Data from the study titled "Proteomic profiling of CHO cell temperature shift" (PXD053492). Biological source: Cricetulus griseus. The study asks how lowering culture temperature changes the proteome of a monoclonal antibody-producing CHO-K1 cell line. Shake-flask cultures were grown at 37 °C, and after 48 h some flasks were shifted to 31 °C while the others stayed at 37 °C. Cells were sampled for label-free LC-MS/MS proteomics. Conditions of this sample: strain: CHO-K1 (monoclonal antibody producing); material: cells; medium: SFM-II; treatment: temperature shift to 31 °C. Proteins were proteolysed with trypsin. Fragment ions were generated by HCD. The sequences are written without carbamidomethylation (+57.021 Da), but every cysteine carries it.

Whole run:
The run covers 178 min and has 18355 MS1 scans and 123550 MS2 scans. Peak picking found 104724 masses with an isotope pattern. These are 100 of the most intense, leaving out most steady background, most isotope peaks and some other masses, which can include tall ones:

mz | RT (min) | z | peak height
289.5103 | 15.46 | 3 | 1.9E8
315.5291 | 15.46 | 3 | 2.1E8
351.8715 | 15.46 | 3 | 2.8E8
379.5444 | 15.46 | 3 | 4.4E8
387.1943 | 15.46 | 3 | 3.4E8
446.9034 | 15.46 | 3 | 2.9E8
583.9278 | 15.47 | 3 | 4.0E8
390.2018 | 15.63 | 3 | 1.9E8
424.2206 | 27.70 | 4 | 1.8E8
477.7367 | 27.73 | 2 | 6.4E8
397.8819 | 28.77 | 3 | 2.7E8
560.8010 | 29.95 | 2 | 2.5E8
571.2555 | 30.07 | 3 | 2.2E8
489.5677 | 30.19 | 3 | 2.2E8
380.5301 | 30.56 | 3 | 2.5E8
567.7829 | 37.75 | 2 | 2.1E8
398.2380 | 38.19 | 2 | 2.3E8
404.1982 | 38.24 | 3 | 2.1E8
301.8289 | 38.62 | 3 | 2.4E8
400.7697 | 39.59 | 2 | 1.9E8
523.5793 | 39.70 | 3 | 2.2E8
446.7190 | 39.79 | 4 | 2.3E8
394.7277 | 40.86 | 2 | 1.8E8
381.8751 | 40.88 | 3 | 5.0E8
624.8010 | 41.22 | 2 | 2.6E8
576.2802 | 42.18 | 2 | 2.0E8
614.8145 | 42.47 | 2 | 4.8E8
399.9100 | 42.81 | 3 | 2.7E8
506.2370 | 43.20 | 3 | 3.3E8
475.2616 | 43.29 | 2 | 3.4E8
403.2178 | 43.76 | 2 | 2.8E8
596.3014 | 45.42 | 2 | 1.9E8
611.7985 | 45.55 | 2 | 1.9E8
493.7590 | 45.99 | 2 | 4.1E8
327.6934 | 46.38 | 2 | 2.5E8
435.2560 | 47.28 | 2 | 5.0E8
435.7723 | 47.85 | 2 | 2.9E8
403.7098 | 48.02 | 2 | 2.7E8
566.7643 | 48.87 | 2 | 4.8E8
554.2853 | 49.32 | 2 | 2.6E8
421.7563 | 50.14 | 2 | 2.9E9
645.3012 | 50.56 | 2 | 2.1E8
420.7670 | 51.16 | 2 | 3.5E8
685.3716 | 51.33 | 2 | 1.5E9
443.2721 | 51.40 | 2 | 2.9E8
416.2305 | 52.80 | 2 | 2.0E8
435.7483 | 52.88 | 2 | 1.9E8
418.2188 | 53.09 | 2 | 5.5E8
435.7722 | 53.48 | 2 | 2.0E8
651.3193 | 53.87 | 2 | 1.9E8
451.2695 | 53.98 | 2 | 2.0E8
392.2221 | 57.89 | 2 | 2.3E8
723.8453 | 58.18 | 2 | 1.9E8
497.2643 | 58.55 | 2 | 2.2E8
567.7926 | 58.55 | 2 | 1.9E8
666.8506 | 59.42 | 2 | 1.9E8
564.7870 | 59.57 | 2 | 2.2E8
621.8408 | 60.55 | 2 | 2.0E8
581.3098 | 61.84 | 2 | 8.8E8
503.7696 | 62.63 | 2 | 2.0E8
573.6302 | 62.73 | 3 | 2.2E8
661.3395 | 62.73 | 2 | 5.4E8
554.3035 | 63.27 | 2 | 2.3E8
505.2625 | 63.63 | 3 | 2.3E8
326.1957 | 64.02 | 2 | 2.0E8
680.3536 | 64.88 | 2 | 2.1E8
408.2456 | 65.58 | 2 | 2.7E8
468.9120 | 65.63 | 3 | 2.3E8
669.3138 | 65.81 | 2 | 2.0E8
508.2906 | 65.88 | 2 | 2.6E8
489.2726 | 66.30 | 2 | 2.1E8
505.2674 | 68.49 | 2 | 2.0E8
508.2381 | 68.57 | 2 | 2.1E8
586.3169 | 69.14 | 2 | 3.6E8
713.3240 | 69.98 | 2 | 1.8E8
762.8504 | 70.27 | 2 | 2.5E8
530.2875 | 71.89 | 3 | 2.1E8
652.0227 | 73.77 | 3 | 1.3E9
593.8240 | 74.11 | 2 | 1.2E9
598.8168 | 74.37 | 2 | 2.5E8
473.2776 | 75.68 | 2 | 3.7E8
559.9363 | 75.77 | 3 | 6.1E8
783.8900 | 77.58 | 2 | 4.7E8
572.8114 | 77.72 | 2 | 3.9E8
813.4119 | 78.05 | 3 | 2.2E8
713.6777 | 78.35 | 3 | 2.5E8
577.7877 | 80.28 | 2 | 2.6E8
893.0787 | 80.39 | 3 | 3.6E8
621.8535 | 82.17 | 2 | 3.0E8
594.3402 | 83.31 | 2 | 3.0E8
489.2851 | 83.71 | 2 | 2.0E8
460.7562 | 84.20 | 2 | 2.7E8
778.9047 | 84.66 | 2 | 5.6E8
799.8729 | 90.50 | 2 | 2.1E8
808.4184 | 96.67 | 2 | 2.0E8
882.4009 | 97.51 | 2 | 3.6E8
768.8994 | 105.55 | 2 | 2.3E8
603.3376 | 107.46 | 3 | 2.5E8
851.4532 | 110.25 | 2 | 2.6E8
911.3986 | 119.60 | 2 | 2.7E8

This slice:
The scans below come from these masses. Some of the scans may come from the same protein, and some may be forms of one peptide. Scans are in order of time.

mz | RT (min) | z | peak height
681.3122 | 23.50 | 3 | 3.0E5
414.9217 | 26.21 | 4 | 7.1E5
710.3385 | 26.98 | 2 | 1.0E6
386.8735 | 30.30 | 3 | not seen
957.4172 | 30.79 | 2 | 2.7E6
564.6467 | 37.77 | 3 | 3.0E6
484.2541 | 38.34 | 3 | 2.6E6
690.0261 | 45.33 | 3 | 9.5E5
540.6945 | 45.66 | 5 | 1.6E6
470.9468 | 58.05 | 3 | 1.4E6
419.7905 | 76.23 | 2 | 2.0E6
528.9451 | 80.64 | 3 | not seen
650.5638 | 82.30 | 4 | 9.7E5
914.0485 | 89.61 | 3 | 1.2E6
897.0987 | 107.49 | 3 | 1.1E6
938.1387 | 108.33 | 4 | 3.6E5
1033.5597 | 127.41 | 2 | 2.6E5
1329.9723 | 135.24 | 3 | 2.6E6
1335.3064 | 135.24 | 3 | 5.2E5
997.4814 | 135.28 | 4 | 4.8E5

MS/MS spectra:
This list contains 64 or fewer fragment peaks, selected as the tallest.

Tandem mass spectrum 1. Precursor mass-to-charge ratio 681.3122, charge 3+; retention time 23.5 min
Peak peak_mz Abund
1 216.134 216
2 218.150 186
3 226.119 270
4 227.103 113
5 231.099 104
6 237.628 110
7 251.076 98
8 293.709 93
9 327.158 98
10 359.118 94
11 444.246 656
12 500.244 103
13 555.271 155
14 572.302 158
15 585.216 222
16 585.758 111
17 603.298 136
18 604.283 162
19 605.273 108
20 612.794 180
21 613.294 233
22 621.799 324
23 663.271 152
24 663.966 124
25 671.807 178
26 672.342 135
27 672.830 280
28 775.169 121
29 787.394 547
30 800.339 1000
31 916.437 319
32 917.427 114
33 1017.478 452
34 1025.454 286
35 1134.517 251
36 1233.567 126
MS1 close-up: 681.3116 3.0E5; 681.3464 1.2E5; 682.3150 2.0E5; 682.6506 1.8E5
Best candidate: KSPENEDPQTESQQPEAK (good)
Source protein: BAG family molecular chaperone regulator 3 (Bag3, G3ICC2)
Interpreted peaks:
216.134 b2
218.150 y2
226.119 internal PQ
227.103 internal PE
231.099 internal TE
359.118 internal NED
444.246 y4
500.244 y9-H2O^2
572.302 y5
585.216 internal PENED
612.794 y11-H2O^2
613.294 y11-NH3^2
621.799 y11^2
787.394 y7
800.339 b7
916.437 y8
1017.478 y9
1025.454 b9

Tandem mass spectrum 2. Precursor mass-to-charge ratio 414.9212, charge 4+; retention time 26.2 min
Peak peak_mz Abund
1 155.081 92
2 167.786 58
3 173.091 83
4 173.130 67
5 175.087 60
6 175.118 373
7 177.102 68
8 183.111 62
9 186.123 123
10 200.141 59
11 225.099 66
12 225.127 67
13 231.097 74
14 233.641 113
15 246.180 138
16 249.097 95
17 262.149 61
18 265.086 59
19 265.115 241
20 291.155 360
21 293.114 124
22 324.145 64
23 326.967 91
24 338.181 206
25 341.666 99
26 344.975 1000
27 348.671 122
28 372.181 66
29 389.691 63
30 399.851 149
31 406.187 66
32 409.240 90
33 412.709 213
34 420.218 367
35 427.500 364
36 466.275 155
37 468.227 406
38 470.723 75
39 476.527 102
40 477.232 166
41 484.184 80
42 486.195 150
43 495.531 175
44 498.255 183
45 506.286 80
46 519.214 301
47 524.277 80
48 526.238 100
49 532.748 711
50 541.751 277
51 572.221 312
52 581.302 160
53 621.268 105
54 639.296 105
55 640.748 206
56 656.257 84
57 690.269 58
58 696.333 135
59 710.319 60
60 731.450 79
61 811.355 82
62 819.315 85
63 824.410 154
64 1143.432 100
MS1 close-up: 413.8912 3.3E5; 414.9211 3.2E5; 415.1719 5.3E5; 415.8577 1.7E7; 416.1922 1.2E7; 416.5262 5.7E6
Best candidate: TAGFHGDCDDDKYR (firm)
Source protein: Zinc finger protein-like 1 (Zfpl1, A0A9J7FNE3)
Interpreted peaks:
155.081 b2-H2O
173.091 b2
175.118 y1
225.127 y3-NH3^2
233.641 y3^2
291.155 y4^2
338.181 y2
348.671 y5^2
427.500 y10^3
466.275 y3
476.527 y11^3
486.195 y7^2
495.531 y12^3
519.214 y13^3
572.221 y9^2
581.302 y4
640.748 y10^2
696.333 y5
811.355 y6
1143.432 y9

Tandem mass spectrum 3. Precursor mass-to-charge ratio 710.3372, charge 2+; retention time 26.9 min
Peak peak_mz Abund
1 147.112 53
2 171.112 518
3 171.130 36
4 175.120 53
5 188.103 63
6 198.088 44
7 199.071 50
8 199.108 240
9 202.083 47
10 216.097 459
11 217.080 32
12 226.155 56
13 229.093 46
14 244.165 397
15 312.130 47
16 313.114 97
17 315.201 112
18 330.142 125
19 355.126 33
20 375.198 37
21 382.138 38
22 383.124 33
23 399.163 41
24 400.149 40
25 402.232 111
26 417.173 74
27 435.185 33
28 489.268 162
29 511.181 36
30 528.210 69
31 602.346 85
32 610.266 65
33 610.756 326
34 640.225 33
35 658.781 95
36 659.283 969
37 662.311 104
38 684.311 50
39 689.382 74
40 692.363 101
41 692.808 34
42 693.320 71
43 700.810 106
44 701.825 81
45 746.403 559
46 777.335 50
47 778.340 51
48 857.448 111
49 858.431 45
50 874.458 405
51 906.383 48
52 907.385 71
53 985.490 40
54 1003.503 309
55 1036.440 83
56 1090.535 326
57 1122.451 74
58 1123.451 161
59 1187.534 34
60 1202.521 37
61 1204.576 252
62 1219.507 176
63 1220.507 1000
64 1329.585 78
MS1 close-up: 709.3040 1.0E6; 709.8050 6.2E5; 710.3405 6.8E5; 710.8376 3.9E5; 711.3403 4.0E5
Best candidate: TNNSEQGSLSSAPK (firm)
Source protein: DNA ligase (Lig3, G3GTU1)
Interpreted peaks:
147.112 y1
188.103 a2
198.088 b2-H2O
199.071 b2-NH3
202.083 internal NS
216.097 b2
217.080 internal SE
226.155 y2-H2O
229.093 internal NN
244.165 y2
312.130 b3-H2O
313.114 b3-NH3
315.201 y3
330.142 b3
399.163 b4-H2O
400.149 b4-NH3
402.232 y4
417.173 b4
489.268 y5
528.210 b5-H2O
602.346 y6
689.382 y7
701.825 precursor-NH3^2
746.403 y8
857.448 y9-NH3
874.458 y9
985.490 y10-H2O
1003.503 y10
1090.535 y11
1187.534 y12-NH3
1204.576 y12

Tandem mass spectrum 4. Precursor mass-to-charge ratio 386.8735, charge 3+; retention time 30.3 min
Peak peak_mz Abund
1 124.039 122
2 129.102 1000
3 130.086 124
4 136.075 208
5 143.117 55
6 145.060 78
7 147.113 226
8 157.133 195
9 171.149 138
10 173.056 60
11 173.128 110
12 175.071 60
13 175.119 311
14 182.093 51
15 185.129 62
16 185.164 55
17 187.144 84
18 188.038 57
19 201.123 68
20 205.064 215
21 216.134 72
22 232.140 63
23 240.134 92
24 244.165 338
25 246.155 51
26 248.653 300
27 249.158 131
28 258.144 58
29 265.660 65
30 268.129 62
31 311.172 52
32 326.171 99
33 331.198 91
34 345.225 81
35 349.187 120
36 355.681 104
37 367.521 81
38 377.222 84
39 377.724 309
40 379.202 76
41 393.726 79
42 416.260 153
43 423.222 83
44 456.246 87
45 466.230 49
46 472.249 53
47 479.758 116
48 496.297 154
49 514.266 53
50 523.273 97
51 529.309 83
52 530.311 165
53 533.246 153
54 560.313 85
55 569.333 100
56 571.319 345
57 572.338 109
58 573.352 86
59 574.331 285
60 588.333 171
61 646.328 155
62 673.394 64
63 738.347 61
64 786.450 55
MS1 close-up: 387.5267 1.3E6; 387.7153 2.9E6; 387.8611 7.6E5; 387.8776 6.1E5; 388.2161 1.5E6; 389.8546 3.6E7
Best candidate: DGSLSKPEVAR (good)
Source protein: WD repeat and coiled-coil-containing protein (Wdcp, G3GZP3)
Interpreted peaks:
145.060 a2
173.056 b2
175.119 y1
246.155 y2
345.225 y3
393.726 y7^2
571.319 y5
786.450 y7

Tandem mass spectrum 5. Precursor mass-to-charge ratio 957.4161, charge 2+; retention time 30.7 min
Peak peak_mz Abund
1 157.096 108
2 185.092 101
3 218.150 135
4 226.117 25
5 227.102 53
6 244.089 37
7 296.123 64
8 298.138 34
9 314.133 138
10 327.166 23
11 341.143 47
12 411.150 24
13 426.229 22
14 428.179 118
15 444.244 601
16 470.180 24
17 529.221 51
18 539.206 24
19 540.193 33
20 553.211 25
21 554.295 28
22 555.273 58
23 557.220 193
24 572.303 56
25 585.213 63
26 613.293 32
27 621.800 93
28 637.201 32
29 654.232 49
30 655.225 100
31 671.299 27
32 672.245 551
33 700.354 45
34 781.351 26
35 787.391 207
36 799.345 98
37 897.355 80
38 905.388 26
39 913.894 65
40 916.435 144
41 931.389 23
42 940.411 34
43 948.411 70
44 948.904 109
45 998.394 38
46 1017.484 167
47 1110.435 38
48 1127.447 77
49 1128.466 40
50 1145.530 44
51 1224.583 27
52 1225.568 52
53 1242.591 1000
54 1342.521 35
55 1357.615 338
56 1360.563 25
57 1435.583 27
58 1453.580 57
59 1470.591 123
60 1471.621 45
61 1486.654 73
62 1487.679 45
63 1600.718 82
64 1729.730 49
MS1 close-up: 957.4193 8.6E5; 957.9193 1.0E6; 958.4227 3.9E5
Against scan 1, this peptide measures about 128.10 Da lighter. Shared peaks include scan 1's y2, y4, y5, y7, y8, y9 and y11^2. Shifted by that mass: scan 1's b7 to 672.245 (b6 here), b9 to 897.355 (b8 here).
Best candidate: SPENEDPQTESQQPEAK (firm)
Source protein: BAG family molecular chaperone regulator 3 (Bag3, G3ICC2)
Interpreted peaks:
157.096 a2
185.092 b2
218.150 y2
226.117 internal PQ
227.102 internal PE
296.123 b3-H2O
298.138 internal PEA
314.133 b3
327.166 internal PQT
341.143 internal PEN
411.150 b4-NH3
426.229 y4-H2O
428.179 b4
444.244 y4
529.221 a5
539.206 b5-H2O
540.193 b5-NH3
554.295 y5-H2O
555.273 y5-NH3
557.220 b5
572.303 y5
585.213 internal PENED
613.293 y11-NH3^2
621.800 y11^2
654.232 b6-H2O
655.225 b6-NH3
671.299 internal PQTESQ
672.245 b6
700.354 y6
787.391 y7
897.355 b8
905.388 y16-NH3^2
913.894 y16^2
916.435 y8
948.411 precursor-H2O^2
948.904 precursor-NH3^2
998.394 b9
1017.484 y9
1110.435 b10-NH3
1127.447 b10
1145.530 y10
1224.583 y11-H2O
1225.568 y11-NH3
1242.591 y11
1342.521 b12
1357.615 y12
1453.580 b13-NH3
1470.591 b13
1486.654 y13
1600.718 y14
1729.730 y15

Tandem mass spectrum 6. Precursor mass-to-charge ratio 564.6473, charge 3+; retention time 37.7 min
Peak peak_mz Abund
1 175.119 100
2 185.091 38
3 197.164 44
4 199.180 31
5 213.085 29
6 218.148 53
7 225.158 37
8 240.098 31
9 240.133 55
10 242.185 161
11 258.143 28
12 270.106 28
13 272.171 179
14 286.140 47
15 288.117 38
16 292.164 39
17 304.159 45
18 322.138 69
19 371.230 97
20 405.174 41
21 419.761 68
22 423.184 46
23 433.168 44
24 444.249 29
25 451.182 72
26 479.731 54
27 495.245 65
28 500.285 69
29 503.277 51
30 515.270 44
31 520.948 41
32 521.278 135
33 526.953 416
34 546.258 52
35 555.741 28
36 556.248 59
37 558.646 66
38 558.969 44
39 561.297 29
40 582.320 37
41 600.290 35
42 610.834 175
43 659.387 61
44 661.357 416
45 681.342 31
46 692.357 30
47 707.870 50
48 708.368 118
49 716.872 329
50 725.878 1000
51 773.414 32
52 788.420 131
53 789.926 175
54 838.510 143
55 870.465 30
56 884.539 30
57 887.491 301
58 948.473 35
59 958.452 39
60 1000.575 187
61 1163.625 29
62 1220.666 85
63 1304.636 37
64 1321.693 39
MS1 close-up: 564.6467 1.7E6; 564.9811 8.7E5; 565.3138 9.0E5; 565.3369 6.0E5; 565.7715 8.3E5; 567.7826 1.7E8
Best candidate: LKETGYIVERPSTAK (firm)
Source protein: Bcl-2-associated transcription factor 1-like isoform X2 (LOC100764824, A0A9J7G3Q4)
Interpreted peaks:
185.091 internal PS
218.148 y2
225.158 b2-NH3
240.133 internal KE-H2O
242.185 b2
258.143 internal KE
270.106 internal ETG-H2O
286.140 internal PST
288.117 internal ETG
322.138 internal TGY
371.230 b3
444.249 y8^2
451.182 internal ETGY
503.277 y5
526.953 y14^3
558.646 precursor-H2O^3
558.969 precursor-NH3^3
582.320 y10^2
610.834 y11^2
659.387 y6
661.357 y12^2
692.357 b6
716.872 y13-H2O^2
725.878 y13^2
773.414 b14^2
788.420 y7
789.926 y14^2
870.465 y8-NH3
887.491 y8
1000.575 y9
1163.625 y10
1220.666 y11
1321.693 y12

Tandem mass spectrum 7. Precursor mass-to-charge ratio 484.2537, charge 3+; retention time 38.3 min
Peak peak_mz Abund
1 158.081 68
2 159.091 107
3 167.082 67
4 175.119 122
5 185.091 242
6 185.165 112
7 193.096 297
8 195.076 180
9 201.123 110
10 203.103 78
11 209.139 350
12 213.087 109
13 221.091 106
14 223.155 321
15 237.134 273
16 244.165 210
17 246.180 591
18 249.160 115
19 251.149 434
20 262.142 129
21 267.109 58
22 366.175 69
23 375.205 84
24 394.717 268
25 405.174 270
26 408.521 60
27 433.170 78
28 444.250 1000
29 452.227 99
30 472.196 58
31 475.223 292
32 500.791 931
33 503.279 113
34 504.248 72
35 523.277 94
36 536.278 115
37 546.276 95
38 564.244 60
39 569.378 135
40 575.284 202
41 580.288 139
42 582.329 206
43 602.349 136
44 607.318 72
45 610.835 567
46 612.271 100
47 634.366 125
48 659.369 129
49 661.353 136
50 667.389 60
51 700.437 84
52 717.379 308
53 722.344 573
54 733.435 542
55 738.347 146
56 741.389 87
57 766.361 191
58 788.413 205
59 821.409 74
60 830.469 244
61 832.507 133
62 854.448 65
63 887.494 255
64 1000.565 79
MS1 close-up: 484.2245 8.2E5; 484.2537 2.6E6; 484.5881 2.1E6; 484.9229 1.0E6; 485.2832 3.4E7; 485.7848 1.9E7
Relative to scan 6, this peptide measures about 241.18 Da lighter. Shared peaks include that scan's y5, y7, y8, y8^2, y9, y10^2, y11^2 and y12^2.
Best candidate: ETGYIVERPSTAK (firm)
Source protein: Bcl-2-associated transcription factor 1-like isoform X2 (LOC100764824, A0A9J7G3Q4)
Interpreted peaks:
201.123 y2-NH3
203.103 a2
213.087 b2-H2O
394.717 y7^2
433.170 b4-H2O
444.250 y8^2
500.791 y9^2
503.279 y5
523.277 b9^2
582.329 y10^2
610.835 y11^2
661.353 y12^2
788.413 y7
887.494 y8
1000.565 y9
Probable second peptide in the scan: HLDGIADVK, charge 2, m/z 484.26; its peaks: y2 246.180, b2 251.149, b3 366.175, b5 536.278, y6 602.349, b6 607.318, y7 717.379, b7 722.344, b8 821.409

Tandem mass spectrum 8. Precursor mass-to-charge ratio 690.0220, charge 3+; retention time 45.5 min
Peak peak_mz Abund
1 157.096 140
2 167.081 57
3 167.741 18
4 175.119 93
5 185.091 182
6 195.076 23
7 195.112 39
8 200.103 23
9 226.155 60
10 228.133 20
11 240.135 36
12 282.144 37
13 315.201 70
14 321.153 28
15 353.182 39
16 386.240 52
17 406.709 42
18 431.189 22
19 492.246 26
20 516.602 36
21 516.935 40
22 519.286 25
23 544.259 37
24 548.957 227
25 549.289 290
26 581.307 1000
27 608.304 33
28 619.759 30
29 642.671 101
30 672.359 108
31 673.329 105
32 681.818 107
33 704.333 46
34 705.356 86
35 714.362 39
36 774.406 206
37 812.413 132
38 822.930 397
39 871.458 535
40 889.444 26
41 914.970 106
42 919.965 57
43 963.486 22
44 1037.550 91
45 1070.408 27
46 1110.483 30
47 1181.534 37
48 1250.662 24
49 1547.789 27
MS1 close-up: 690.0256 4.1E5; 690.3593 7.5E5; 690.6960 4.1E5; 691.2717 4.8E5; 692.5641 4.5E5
Best candidate: AAPSPPPAEAAAPKPEAEAPAK (good)
Source protein: BAG family molecular chaperone regulator 3 (Bag3, G3ICC2)
Interpreted peaks:
157.096 internal PS-CO
167.081 internal PS-H2O
185.091 internal PS
195.112 internal PP
226.155 internal PK
240.135 b3
282.144 internal PSP
315.201 y3
353.182 internal APSP
386.240 y4
406.709 y8^2
492.246 internal PPPAE
519.286 y10^2
581.307 y12-H2O^2
642.671 y20^3
774.406 y16^2
812.413 y8
822.930 y17^2
871.458 y18^2
889.444 b10
914.970 y19^2
963.486 y20^2
1037.550 y10
1250.662 y13
1547.789 y16

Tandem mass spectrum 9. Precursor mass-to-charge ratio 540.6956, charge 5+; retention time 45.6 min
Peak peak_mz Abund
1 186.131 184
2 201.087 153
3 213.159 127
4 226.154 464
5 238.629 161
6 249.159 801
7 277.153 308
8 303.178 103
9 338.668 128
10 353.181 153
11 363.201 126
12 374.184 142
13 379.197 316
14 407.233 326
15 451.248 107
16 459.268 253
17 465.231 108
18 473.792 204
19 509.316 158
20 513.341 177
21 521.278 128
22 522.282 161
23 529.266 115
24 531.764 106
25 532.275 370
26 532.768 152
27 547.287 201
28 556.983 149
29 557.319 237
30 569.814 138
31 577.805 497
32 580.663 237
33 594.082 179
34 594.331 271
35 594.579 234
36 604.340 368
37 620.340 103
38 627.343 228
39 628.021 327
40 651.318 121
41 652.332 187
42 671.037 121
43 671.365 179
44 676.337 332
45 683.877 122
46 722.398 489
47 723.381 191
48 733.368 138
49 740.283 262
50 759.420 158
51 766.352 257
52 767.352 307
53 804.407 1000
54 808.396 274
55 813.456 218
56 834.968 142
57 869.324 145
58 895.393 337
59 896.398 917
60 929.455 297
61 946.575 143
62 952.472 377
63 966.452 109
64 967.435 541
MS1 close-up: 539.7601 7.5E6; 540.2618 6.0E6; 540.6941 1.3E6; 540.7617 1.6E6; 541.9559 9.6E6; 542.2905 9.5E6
Best candidate: AAPSPPPAEAAAPKPEAEAPAKHPGVLK (good)
Source protein: BAG family molecular chaperone regulator 3 (Bag3, G3ICC2)
Interpreted peaks:
353.181 internal APSP
363.201 internal PPPA
379.197 internal PSPP
473.792 y9^2
509.316 y10^2
513.341 y5
521.278 b6
547.287 internal PSPPPA
556.983 y16^3
557.319 y16^3 M+1
580.663 y17^3
604.340 y18^3
628.021 y19^3
652.332 internal PKPEAE
671.037 y20^3
722.398 y14^2
733.368 b16-NH3^2
759.420 y23^3
834.968 y16^2
946.575 y9
952.472 b21-H2O^2

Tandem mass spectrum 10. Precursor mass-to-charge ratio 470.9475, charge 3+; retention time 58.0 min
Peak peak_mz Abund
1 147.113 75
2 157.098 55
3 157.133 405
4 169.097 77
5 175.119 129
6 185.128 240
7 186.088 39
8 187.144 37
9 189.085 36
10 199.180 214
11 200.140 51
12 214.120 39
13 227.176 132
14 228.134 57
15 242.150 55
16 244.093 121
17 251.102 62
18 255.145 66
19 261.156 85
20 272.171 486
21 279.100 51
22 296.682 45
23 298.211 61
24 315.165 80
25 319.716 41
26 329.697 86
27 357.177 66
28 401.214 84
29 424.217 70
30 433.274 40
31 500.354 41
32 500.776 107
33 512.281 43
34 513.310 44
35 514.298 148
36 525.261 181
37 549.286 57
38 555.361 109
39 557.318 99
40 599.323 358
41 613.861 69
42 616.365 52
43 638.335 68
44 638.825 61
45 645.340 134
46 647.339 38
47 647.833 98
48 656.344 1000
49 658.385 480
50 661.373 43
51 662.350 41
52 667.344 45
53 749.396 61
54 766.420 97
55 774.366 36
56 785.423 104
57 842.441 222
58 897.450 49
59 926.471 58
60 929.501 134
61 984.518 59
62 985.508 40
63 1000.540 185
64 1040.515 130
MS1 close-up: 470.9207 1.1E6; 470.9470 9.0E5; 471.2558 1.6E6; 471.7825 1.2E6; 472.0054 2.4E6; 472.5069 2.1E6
Best candidate: ALLLAGDVPQTGKK (firm)
Source protein: a variant or close relative of Large ribosomal subunit protein mL46 (Mrpl46, A0A9J7JLB9)
Interpreted peaks:
147.113 y1
157.133 a2
185.128 b2
242.150 internal LAG
244.093 internal AGD
272.171 y5-H2O^2
298.211 b3
329.697 y6^2
357.177 internal LAGD
433.274 y4
500.776 y10^2
512.281 internal PQTGK
557.318 y11^2
613.861 y12^2
658.385 y6
929.501 y9
1000.540 y10

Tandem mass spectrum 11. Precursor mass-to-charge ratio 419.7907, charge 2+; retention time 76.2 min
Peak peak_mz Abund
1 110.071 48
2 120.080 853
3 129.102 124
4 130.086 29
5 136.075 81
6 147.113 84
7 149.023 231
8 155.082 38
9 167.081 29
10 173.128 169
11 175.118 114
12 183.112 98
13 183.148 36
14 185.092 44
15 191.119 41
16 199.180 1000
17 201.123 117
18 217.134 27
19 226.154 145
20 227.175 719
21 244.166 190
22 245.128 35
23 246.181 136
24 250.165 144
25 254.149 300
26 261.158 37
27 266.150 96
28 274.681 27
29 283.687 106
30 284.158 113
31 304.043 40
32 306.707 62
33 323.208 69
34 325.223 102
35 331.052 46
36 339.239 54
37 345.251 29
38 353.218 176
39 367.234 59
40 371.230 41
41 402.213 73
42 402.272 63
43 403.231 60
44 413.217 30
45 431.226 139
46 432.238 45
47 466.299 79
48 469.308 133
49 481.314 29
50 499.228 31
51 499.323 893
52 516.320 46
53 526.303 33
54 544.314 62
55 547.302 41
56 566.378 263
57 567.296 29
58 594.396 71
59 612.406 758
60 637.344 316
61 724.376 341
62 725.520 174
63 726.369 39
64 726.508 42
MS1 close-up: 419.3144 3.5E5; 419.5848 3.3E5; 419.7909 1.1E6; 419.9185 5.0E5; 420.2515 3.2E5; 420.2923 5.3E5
Best candidate: LLLPGVVK (firm)
Source protein: DNA ligase (Lig3, G3GTU1)
Interpreted peaks:
129.102 y1-H2O
130.086 y1-NH3
147.113 y1
155.082 internal PG
199.180 a2
227.175 b2
246.181 y2
250.165 y5^2
254.149 internal PGV
306.707 y6^2
345.251 y3
353.218 internal PGVV
367.234 internal LPGV
402.272 y4
499.323 y5
612.406 y6

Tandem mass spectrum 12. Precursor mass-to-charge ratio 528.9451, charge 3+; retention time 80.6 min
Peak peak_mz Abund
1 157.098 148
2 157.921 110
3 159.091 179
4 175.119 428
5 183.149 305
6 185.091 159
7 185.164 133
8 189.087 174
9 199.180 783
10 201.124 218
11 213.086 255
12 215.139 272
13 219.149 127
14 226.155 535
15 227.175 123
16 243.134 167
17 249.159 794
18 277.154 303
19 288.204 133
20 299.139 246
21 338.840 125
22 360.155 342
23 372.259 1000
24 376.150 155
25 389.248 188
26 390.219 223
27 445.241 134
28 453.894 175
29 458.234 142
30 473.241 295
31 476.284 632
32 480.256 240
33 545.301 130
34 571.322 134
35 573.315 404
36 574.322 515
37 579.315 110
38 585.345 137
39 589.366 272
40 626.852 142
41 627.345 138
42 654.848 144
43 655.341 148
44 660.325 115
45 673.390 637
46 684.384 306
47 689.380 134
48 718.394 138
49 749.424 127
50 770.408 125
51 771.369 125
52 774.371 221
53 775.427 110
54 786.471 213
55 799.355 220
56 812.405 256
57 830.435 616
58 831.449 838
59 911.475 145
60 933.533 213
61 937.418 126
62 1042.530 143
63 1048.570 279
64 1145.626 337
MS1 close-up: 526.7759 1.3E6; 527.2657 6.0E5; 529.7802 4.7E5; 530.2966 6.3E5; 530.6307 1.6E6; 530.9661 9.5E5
Best candidate: IYYPDFIVSDPKK (firm)
Source protein: DNA ligase (Lig3, G3GTU1)
Interpreted peaks:
249.159 a2
277.154 b2
360.155 internal PDF
372.259 y3
376.150 internal YPD
473.241 internal PDFI
573.315 y10^2
574.322 y5
654.848 y11^2
673.390 y6
771.369 a6
786.471 y7
799.355 b6
933.533 y8
1048.570 y9
1145.626 y10

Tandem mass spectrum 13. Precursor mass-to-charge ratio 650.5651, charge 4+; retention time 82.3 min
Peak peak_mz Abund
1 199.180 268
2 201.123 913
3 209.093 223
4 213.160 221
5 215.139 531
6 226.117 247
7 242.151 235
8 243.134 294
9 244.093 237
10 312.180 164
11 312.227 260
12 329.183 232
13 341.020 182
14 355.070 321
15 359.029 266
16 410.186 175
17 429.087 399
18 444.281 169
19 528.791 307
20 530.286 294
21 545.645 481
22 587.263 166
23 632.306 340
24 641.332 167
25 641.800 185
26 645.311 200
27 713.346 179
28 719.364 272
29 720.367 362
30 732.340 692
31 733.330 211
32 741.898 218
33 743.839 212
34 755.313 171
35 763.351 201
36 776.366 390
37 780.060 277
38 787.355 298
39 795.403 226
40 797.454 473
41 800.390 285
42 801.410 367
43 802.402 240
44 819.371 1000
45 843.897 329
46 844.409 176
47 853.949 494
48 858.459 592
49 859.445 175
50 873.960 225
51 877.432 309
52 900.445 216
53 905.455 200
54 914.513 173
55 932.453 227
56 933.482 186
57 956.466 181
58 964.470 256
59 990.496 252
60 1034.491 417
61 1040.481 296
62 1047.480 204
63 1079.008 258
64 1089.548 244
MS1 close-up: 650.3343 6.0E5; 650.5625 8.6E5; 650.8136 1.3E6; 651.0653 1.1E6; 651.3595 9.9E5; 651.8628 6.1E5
Best candidate: SLLENDQLLSHSSQDLSSDAFHR (firm)
Source protein: Tuftelin-interacting protein 11 (Tfip11, G3HTC0)
Interpreted peaks:
201.123 b2
312.180 y2
410.186 y7^2
530.286 y4
645.311 y5
732.340 y6
743.839 y13^2
787.355 y14^2
800.390 b7
819.371 y7
843.897 y15^2
900.445 y16^2
932.453 y8
964.470 y17^2
1047.480 y9
1079.008 y19^2
Probable second peptide in the scan: KGFSEGLWEIENNPTVK, charge 3, m/z 649.99; its peaks: y4 444.281, y7 801.410, b8 905.455, b9 1034.491

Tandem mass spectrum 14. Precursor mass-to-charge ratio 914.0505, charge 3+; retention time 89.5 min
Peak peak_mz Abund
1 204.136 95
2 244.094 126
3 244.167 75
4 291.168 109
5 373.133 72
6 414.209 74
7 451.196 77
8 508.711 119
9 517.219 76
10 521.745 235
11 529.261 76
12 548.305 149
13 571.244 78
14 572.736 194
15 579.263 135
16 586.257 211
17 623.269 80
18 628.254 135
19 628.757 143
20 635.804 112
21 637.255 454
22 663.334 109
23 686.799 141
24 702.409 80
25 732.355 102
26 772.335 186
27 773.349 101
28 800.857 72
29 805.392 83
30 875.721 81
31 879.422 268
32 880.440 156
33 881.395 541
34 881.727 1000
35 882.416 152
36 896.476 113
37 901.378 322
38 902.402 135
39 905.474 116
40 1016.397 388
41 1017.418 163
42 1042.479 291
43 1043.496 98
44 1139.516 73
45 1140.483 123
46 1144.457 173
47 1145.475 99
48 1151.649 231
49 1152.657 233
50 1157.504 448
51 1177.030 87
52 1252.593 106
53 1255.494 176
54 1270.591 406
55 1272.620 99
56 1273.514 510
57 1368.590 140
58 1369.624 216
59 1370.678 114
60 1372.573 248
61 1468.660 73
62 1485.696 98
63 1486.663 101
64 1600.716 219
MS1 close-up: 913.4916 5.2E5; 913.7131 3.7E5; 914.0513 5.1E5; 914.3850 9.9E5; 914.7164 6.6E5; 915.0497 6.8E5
Best candidate: GRAEGDWEDQEVLDYFS(+79.97)DKESGK (firm)
Source protein: Bcl-2-associated transcription factor 1-like isoform X2 (LOC100764824, A0A9J7G3Q4)
Interpreted peaks:
204.136 y2
244.094 internal DQ
291.168 y3
414.209 b4
451.196 b8^2
508.711 b9^2
521.745 y9-H3PO4^2
548.305 y5
572.736 b10^2
579.263 y10-H3PO4^2
586.257 b6
628.254 y10^2
628.757 y10^2 M+1
635.804 y11-H3PO4^2
637.255 b11^2
663.334 y6
686.799 b12^2
732.355 y7-H3PO4
772.335 b7
800.857 b14^2
879.422 y8-H3PO4
881.395 precursor-H3PO4^3
881.727 precursor-H3PO4^3 M+1
901.378 b8
1016.397 b9
1042.479 y9-H3PO4
1140.483 y9
1144.457 b10
1157.504 y10-H3PO4
1255.494 y10
1270.591 y11-H3PO4
1273.514 b11
1368.590 y11
1372.573 b12
1468.660 b13-NH3
1600.716 b14

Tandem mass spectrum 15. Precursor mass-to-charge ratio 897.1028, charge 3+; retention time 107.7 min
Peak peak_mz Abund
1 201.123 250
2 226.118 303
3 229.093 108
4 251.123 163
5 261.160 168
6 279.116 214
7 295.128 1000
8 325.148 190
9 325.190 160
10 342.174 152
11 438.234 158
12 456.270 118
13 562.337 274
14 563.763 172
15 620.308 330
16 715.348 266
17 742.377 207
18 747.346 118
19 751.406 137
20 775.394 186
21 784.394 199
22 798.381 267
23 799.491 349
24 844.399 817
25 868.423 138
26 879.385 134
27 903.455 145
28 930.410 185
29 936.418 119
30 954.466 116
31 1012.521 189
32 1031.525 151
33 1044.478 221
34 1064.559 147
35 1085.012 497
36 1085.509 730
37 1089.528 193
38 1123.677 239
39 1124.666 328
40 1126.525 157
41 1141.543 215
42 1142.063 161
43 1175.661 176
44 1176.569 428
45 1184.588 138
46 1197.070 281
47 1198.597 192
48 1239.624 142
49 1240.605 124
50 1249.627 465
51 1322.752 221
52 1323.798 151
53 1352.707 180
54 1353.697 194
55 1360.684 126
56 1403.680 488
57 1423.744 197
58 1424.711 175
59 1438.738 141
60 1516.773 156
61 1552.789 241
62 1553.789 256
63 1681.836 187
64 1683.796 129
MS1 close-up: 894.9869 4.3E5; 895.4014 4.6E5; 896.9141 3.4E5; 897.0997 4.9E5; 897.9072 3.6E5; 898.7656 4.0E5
Best candidate: RAAGEVMEPANLLAEEKDEDLLFE (good)
Source protein: V-type proton ATPase subunit D (Atp6v1d, A0A3L7HJ17)
Interpreted peaks:
295.128 y2
563.763 b11^2
620.308 b12^2
715.348 b7
747.346 y6-H2O
844.399 b8
954.466 b18-NH3^2
1044.478 y18-H2O^2
1085.012 b20^2
1085.509 b20^2 M+1
1126.525 b11
1141.543 b21^2
1239.624 b12
1352.707 b13
1423.744 b14
1552.789 b15
1553.789 b15 M+1
1681.836 b16

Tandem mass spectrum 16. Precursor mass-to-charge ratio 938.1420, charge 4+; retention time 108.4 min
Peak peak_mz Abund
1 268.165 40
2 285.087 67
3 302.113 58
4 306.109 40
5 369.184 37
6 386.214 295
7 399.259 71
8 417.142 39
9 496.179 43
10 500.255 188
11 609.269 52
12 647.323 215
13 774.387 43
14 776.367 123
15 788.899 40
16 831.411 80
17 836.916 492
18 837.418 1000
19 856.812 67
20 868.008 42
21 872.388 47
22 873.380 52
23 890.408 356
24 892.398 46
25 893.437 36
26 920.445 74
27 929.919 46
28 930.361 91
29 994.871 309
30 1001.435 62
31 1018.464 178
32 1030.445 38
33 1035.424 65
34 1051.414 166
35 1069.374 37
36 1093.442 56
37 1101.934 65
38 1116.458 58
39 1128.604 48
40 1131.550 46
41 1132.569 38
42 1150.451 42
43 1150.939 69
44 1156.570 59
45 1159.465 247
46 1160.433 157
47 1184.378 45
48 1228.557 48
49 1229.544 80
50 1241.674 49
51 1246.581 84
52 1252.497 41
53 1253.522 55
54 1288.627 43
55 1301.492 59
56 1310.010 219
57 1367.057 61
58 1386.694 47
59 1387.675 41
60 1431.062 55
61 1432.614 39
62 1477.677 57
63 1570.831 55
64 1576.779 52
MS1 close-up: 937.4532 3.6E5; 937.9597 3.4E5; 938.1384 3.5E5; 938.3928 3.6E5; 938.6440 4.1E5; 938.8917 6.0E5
Best candidate: DGEGHLDDDDDERENFEITDWDLQNEFNPNR (firm)
Source protein: Tuftelin-interacting protein 11 (Tfip11, G3HTC0)
Interpreted peaks:
302.113 internal DW
369.184 y3-NH3
386.214 y3
417.142 internal DWD
496.179 b5
500.255 y4
609.269 b6
647.323 y5
776.367 y6
856.812 b15^2
872.388 y7-H2O
873.380 y7-NH3
890.408 y7
930.361 b16^2
994.871 b17^2
1001.435 y8-NH3
1018.464 y8
1051.414 b18^2
1069.374 b10
1093.442 b19-NH3^2
1101.934 b19^2
1131.550 y9
1150.451 b20-H2O^2
1150.939 b20-NH3^2
1159.465 b20^2
1184.378 b11
1228.557 y10-H2O
1229.544 y10-NH3
1246.581 y10
1252.497 b21^2
1301.492 b22-NH3^2
1310.010 b22^2

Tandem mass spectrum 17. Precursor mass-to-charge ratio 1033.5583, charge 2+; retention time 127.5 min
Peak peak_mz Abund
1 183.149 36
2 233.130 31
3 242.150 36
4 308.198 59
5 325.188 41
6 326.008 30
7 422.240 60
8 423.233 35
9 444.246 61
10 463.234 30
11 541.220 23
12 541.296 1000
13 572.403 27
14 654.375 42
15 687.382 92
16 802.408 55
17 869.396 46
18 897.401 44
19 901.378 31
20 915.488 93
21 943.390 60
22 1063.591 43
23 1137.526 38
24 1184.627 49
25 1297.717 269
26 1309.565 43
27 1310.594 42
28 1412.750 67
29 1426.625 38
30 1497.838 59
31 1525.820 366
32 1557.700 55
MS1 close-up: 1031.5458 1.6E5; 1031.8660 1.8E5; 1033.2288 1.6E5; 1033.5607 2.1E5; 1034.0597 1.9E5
Best candidate: LDPHPELLPELSALPPINT (good)
Source protein: [histone H3]-lysine(9) N-methyltransferase (Ehmt2, A0A8C2MWS8)
Interpreted peaks:
308.198 internal LPP
325.188 internal PIN
422.240 internal PPIN
444.246 y4
463.234 b4
541.296 y5
654.375 y6
687.382 internal PHPELL
802.408 b7
915.488 b8
1412.750 b13
1497.838 a14
1525.820 b14

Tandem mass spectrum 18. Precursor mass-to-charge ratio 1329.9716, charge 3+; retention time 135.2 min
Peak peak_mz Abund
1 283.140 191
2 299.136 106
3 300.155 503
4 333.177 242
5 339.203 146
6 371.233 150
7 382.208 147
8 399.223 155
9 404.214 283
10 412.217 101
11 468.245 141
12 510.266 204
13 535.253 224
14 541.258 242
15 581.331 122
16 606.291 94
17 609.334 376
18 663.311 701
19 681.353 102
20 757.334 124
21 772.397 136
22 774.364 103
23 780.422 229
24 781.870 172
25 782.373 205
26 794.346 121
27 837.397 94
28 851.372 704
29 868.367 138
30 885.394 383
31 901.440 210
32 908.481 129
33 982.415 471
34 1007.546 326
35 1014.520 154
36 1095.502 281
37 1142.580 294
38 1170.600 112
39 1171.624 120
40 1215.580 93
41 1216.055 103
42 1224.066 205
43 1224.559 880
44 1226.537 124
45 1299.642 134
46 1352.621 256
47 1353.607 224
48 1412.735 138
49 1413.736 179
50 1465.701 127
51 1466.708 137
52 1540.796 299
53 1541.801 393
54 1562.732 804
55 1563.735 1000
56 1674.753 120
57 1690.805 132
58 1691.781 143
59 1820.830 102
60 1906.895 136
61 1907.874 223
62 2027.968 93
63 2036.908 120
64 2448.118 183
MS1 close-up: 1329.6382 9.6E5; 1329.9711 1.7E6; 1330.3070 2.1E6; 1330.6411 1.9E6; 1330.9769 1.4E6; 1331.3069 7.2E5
Best candidate: AIDVPGQVQVYELQPSNLESEQ(+0.98)PLQEIMGMGAMAADK (tentative); alternatively AIDVPGQVQVYELQPSNLESEQPLQEIMGMGAMAADK via the M+1 peak (tentative)
Source protein: BAG family molecular chaperone regulator 3 (Bag3, G3ICC2)
Interpreted peaks, taking the likeliest candidate:
283.140 internal PGQ
299.136 internal PSN
300.155 b3
333.177 y3
339.203 internal LQP
382.208 internal VPGQ
399.223 b4
404.214 y4
412.217 internal PSNL
468.245 internal ELQP
510.266 internal PGQVQ
535.253 y5
541.258 internal PSNLE
581.331 internal PLQEI
606.291 y6
609.334 internal PGQVQV
663.311 y7
681.353 b7
780.422 b8
781.870 y15^2
782.373 y15^2 M+1
794.346 y8
837.397 y16-H2O^2
851.372 y9
908.481 b9
982.415 y10
1007.546 b10
1095.502 y11
1170.600 b11
1216.055 y23-NH3^2
1224.559 y12
1299.642 b12
1352.621 y13
1412.735 b13
1413.736 b13 M+1
1465.701 y14
1466.708 y14 M+1
1540.796 b14
1541.801 b14 M+1
1562.732 y15
1563.735 y15 M+1
1674.753 y16-NH3
1691.781 y16
1820.830 y17
1907.874 y18
2036.908 y19
2448.118 y23

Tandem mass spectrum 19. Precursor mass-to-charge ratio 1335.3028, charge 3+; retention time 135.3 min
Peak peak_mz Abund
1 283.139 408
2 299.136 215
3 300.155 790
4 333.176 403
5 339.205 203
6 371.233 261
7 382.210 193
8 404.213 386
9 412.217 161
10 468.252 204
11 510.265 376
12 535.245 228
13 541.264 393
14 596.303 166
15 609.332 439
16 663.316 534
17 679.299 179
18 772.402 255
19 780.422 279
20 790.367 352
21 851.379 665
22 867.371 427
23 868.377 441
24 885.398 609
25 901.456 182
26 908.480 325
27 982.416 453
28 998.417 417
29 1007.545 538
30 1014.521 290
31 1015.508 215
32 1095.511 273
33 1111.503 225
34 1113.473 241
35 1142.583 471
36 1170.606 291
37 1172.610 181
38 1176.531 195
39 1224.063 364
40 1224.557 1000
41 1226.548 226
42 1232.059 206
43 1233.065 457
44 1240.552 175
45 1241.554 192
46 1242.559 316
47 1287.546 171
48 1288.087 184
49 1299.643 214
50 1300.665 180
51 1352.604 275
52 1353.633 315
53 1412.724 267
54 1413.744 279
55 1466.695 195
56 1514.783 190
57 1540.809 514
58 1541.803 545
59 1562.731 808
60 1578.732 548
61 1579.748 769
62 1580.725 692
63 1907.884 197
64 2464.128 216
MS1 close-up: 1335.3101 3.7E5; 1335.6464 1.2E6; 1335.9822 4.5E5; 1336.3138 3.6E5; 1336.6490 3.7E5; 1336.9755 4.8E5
Best candidate: AIDVPGQVQVYELQPSNLESEQP(+15.99)LQEIMGMGAMAADK via the M+1 peak (speculative); alternatively AIDVPGQVQVYELQPSNLESEQPLQEIMGM(+15.99)GAMAADK via the M+1 peak (speculative); alternatively AIDVPGQVQVYELQP(+15.99)SNLESEQPLQEIMGMGAMAADK via the M+1 peak (speculative); alternatively AIDVPGQVQVYELQPSNLESEQPLQEIM(+15.99)GMGAMAADK via the M+1 peak (speculative)
Source protein: BAG family molecular chaperone regulator 3 (Bag3, G3ICC2)
Interpreted peaks, taking the likeliest candidate:
283.139 internal PGQ
299.136 internal PSN
300.155 b3
333.176 y3
339.205 internal LQP
382.210 internal VPGQ
404.213 y4
412.217 internal PSNL
510.265 internal PGQVQ
535.245 y5
541.264 internal PSNLE
609.332 internal PGQVQV
663.316 y7
780.422 b8
851.379 y9
908.480 b9
982.416 y10
1007.545 b10
1095.511 y11
1170.606 b11
1224.557 y12
1232.059 y23^2
1299.643 b12
1352.604 y13
1412.724 b13
1540.809 b14
1541.803 b14 M+1
1578.732 y15
1579.748 y15 M+1

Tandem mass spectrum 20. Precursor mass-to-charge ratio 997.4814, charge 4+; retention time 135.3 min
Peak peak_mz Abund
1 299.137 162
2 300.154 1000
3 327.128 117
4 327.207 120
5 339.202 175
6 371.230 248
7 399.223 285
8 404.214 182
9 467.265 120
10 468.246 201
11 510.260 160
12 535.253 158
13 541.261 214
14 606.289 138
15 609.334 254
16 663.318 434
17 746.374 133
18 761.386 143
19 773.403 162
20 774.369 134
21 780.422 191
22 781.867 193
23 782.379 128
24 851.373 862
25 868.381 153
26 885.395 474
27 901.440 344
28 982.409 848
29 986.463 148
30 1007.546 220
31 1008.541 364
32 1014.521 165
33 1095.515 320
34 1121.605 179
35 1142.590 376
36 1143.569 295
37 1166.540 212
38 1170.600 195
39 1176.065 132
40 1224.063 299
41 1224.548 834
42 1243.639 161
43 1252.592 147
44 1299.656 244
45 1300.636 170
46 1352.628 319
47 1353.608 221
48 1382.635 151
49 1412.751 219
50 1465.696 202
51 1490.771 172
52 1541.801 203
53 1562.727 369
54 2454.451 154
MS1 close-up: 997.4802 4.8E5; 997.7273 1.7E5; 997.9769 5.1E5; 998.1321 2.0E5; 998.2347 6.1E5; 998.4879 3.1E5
Best candidate: AIDVPGQVQVYELQPSNLESEQPLQEIMGMGAMAADK (firm)
Source protein: BAG family molecular chaperone regulator 3 (Bag3, G3ICC2)
Interpreted peaks:
299.137 internal PSN
300.154 b3
339.202 internal LQP
371.230 a4
399.223 b4
404.214 y4
468.246 internal ELQP
535.253 y5
541.261 internal PSNLE
606.289 y6
609.334 internal PGQVQV
663.318 y7
780.422 b8
781.867 y15^2
851.373 y9
982.409 y10
1007.546 b10
1095.515 y11
1166.540 y22-H2O^2
1170.600 b11
1224.063 y23^2
1224.548 y12
1299.656 b12
1412.751 b13
1465.696 y14
1562.727 y15

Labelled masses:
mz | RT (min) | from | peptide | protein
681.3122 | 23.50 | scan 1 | KSPENEDPQTESQQPEAK | Bag3
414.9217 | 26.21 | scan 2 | TAGFHGDCDDDKYR | Zfpl1
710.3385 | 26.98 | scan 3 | TNNSEQGSLSSAPK | Lig3
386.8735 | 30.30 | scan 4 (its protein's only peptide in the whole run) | DGSLSKPEVAR | Wdcp (rests on one peptide)
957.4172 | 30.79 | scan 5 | SPENEDPQTESQQPEAK | Bag3
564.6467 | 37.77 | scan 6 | LKETGYIVERPSTAK | Bcl-2-associated transcription factor 1-like isoform X2 (A0A9J7G3Q4)
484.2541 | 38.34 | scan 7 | ETGYIVERPSTAK | Bcl-2-associated transcription factor 1-like isoform X2 (A0A9J7G3Q4)
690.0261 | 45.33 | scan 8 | AAPSPPPAEAAAPKPEAEAPAK | Bag3
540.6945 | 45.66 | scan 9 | AAPSPPPAEAAAPKPEAEAPAKHPGVLK | Bag3
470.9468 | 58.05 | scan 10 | ALLLAGDVPQTGKK | a variant or close relative of Mrpl46
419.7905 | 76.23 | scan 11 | LLLPGVVK | Lig3
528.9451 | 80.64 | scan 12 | IYYPDFIVSDPKK | Lig3
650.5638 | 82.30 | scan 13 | SLLENDQLLSHSSQDLSSDAFHR | Tfip11
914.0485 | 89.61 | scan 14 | GRAEGDWEDQEVLDYFS(+79.97)DKESGK | Bcl-2-associated transcription factor 1-like isoform X2 (A0A9J7G3Q4)
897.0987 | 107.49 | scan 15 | RAAGEVMEPANLLAEEKDEDLLFE | Atp6v1d
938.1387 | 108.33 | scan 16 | DGEGHLDDDDDERENFEITDWDLQNEFNPNR | Tfip11
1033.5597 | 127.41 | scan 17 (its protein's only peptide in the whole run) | LDPHPELLPELSALPPINT | Ehmt2 (rests on one peptide)
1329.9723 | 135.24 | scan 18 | AIDVPGQVQVYELQPSNLESEQ(+0.98)PLQEIMGMGAMAADK (uncertain) | Bag3
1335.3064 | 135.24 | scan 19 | AIDVPGQVQVYELQPSNLESEQP(+15.99)LQEIMGMGAMAADK via the M+1 peak (site uncertain) | Bag3
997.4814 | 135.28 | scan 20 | AIDVPGQVQVYELQPSNLESEQPLQEIMGMGAMAADK | Bag3

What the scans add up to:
- Scans 1, 5, 8, 9, 18, 19 and 20: 5 peptides of BAG family molecular chaperone regulator 3 (Bag3, G3ICC2). These scans cover residues 394-421, 495-531 and 534-551 of its 571 residues.
- Scans 3, 11 and 12: 3 peptides of DNA ligase (Lig3, G3GTU1). These scans cover residues 235-248, 311-318 and 767-779 of its 1014 residues.
- Scans 6, 7 and 14: 3 peptides of Bcl-2-associated transcription factor 1-like isoform X2 (LOC100764824, A0A9J7G3Q4). These scans cover residues 368-390 and 460-474 of its 920 residues.
- Scans 13 and 16: 2 peptides of Tuftelin-interacting protein 11 (Tfip11, G3HTC0). These scans cover residues 9-39 and 457-479 of its 837 residues.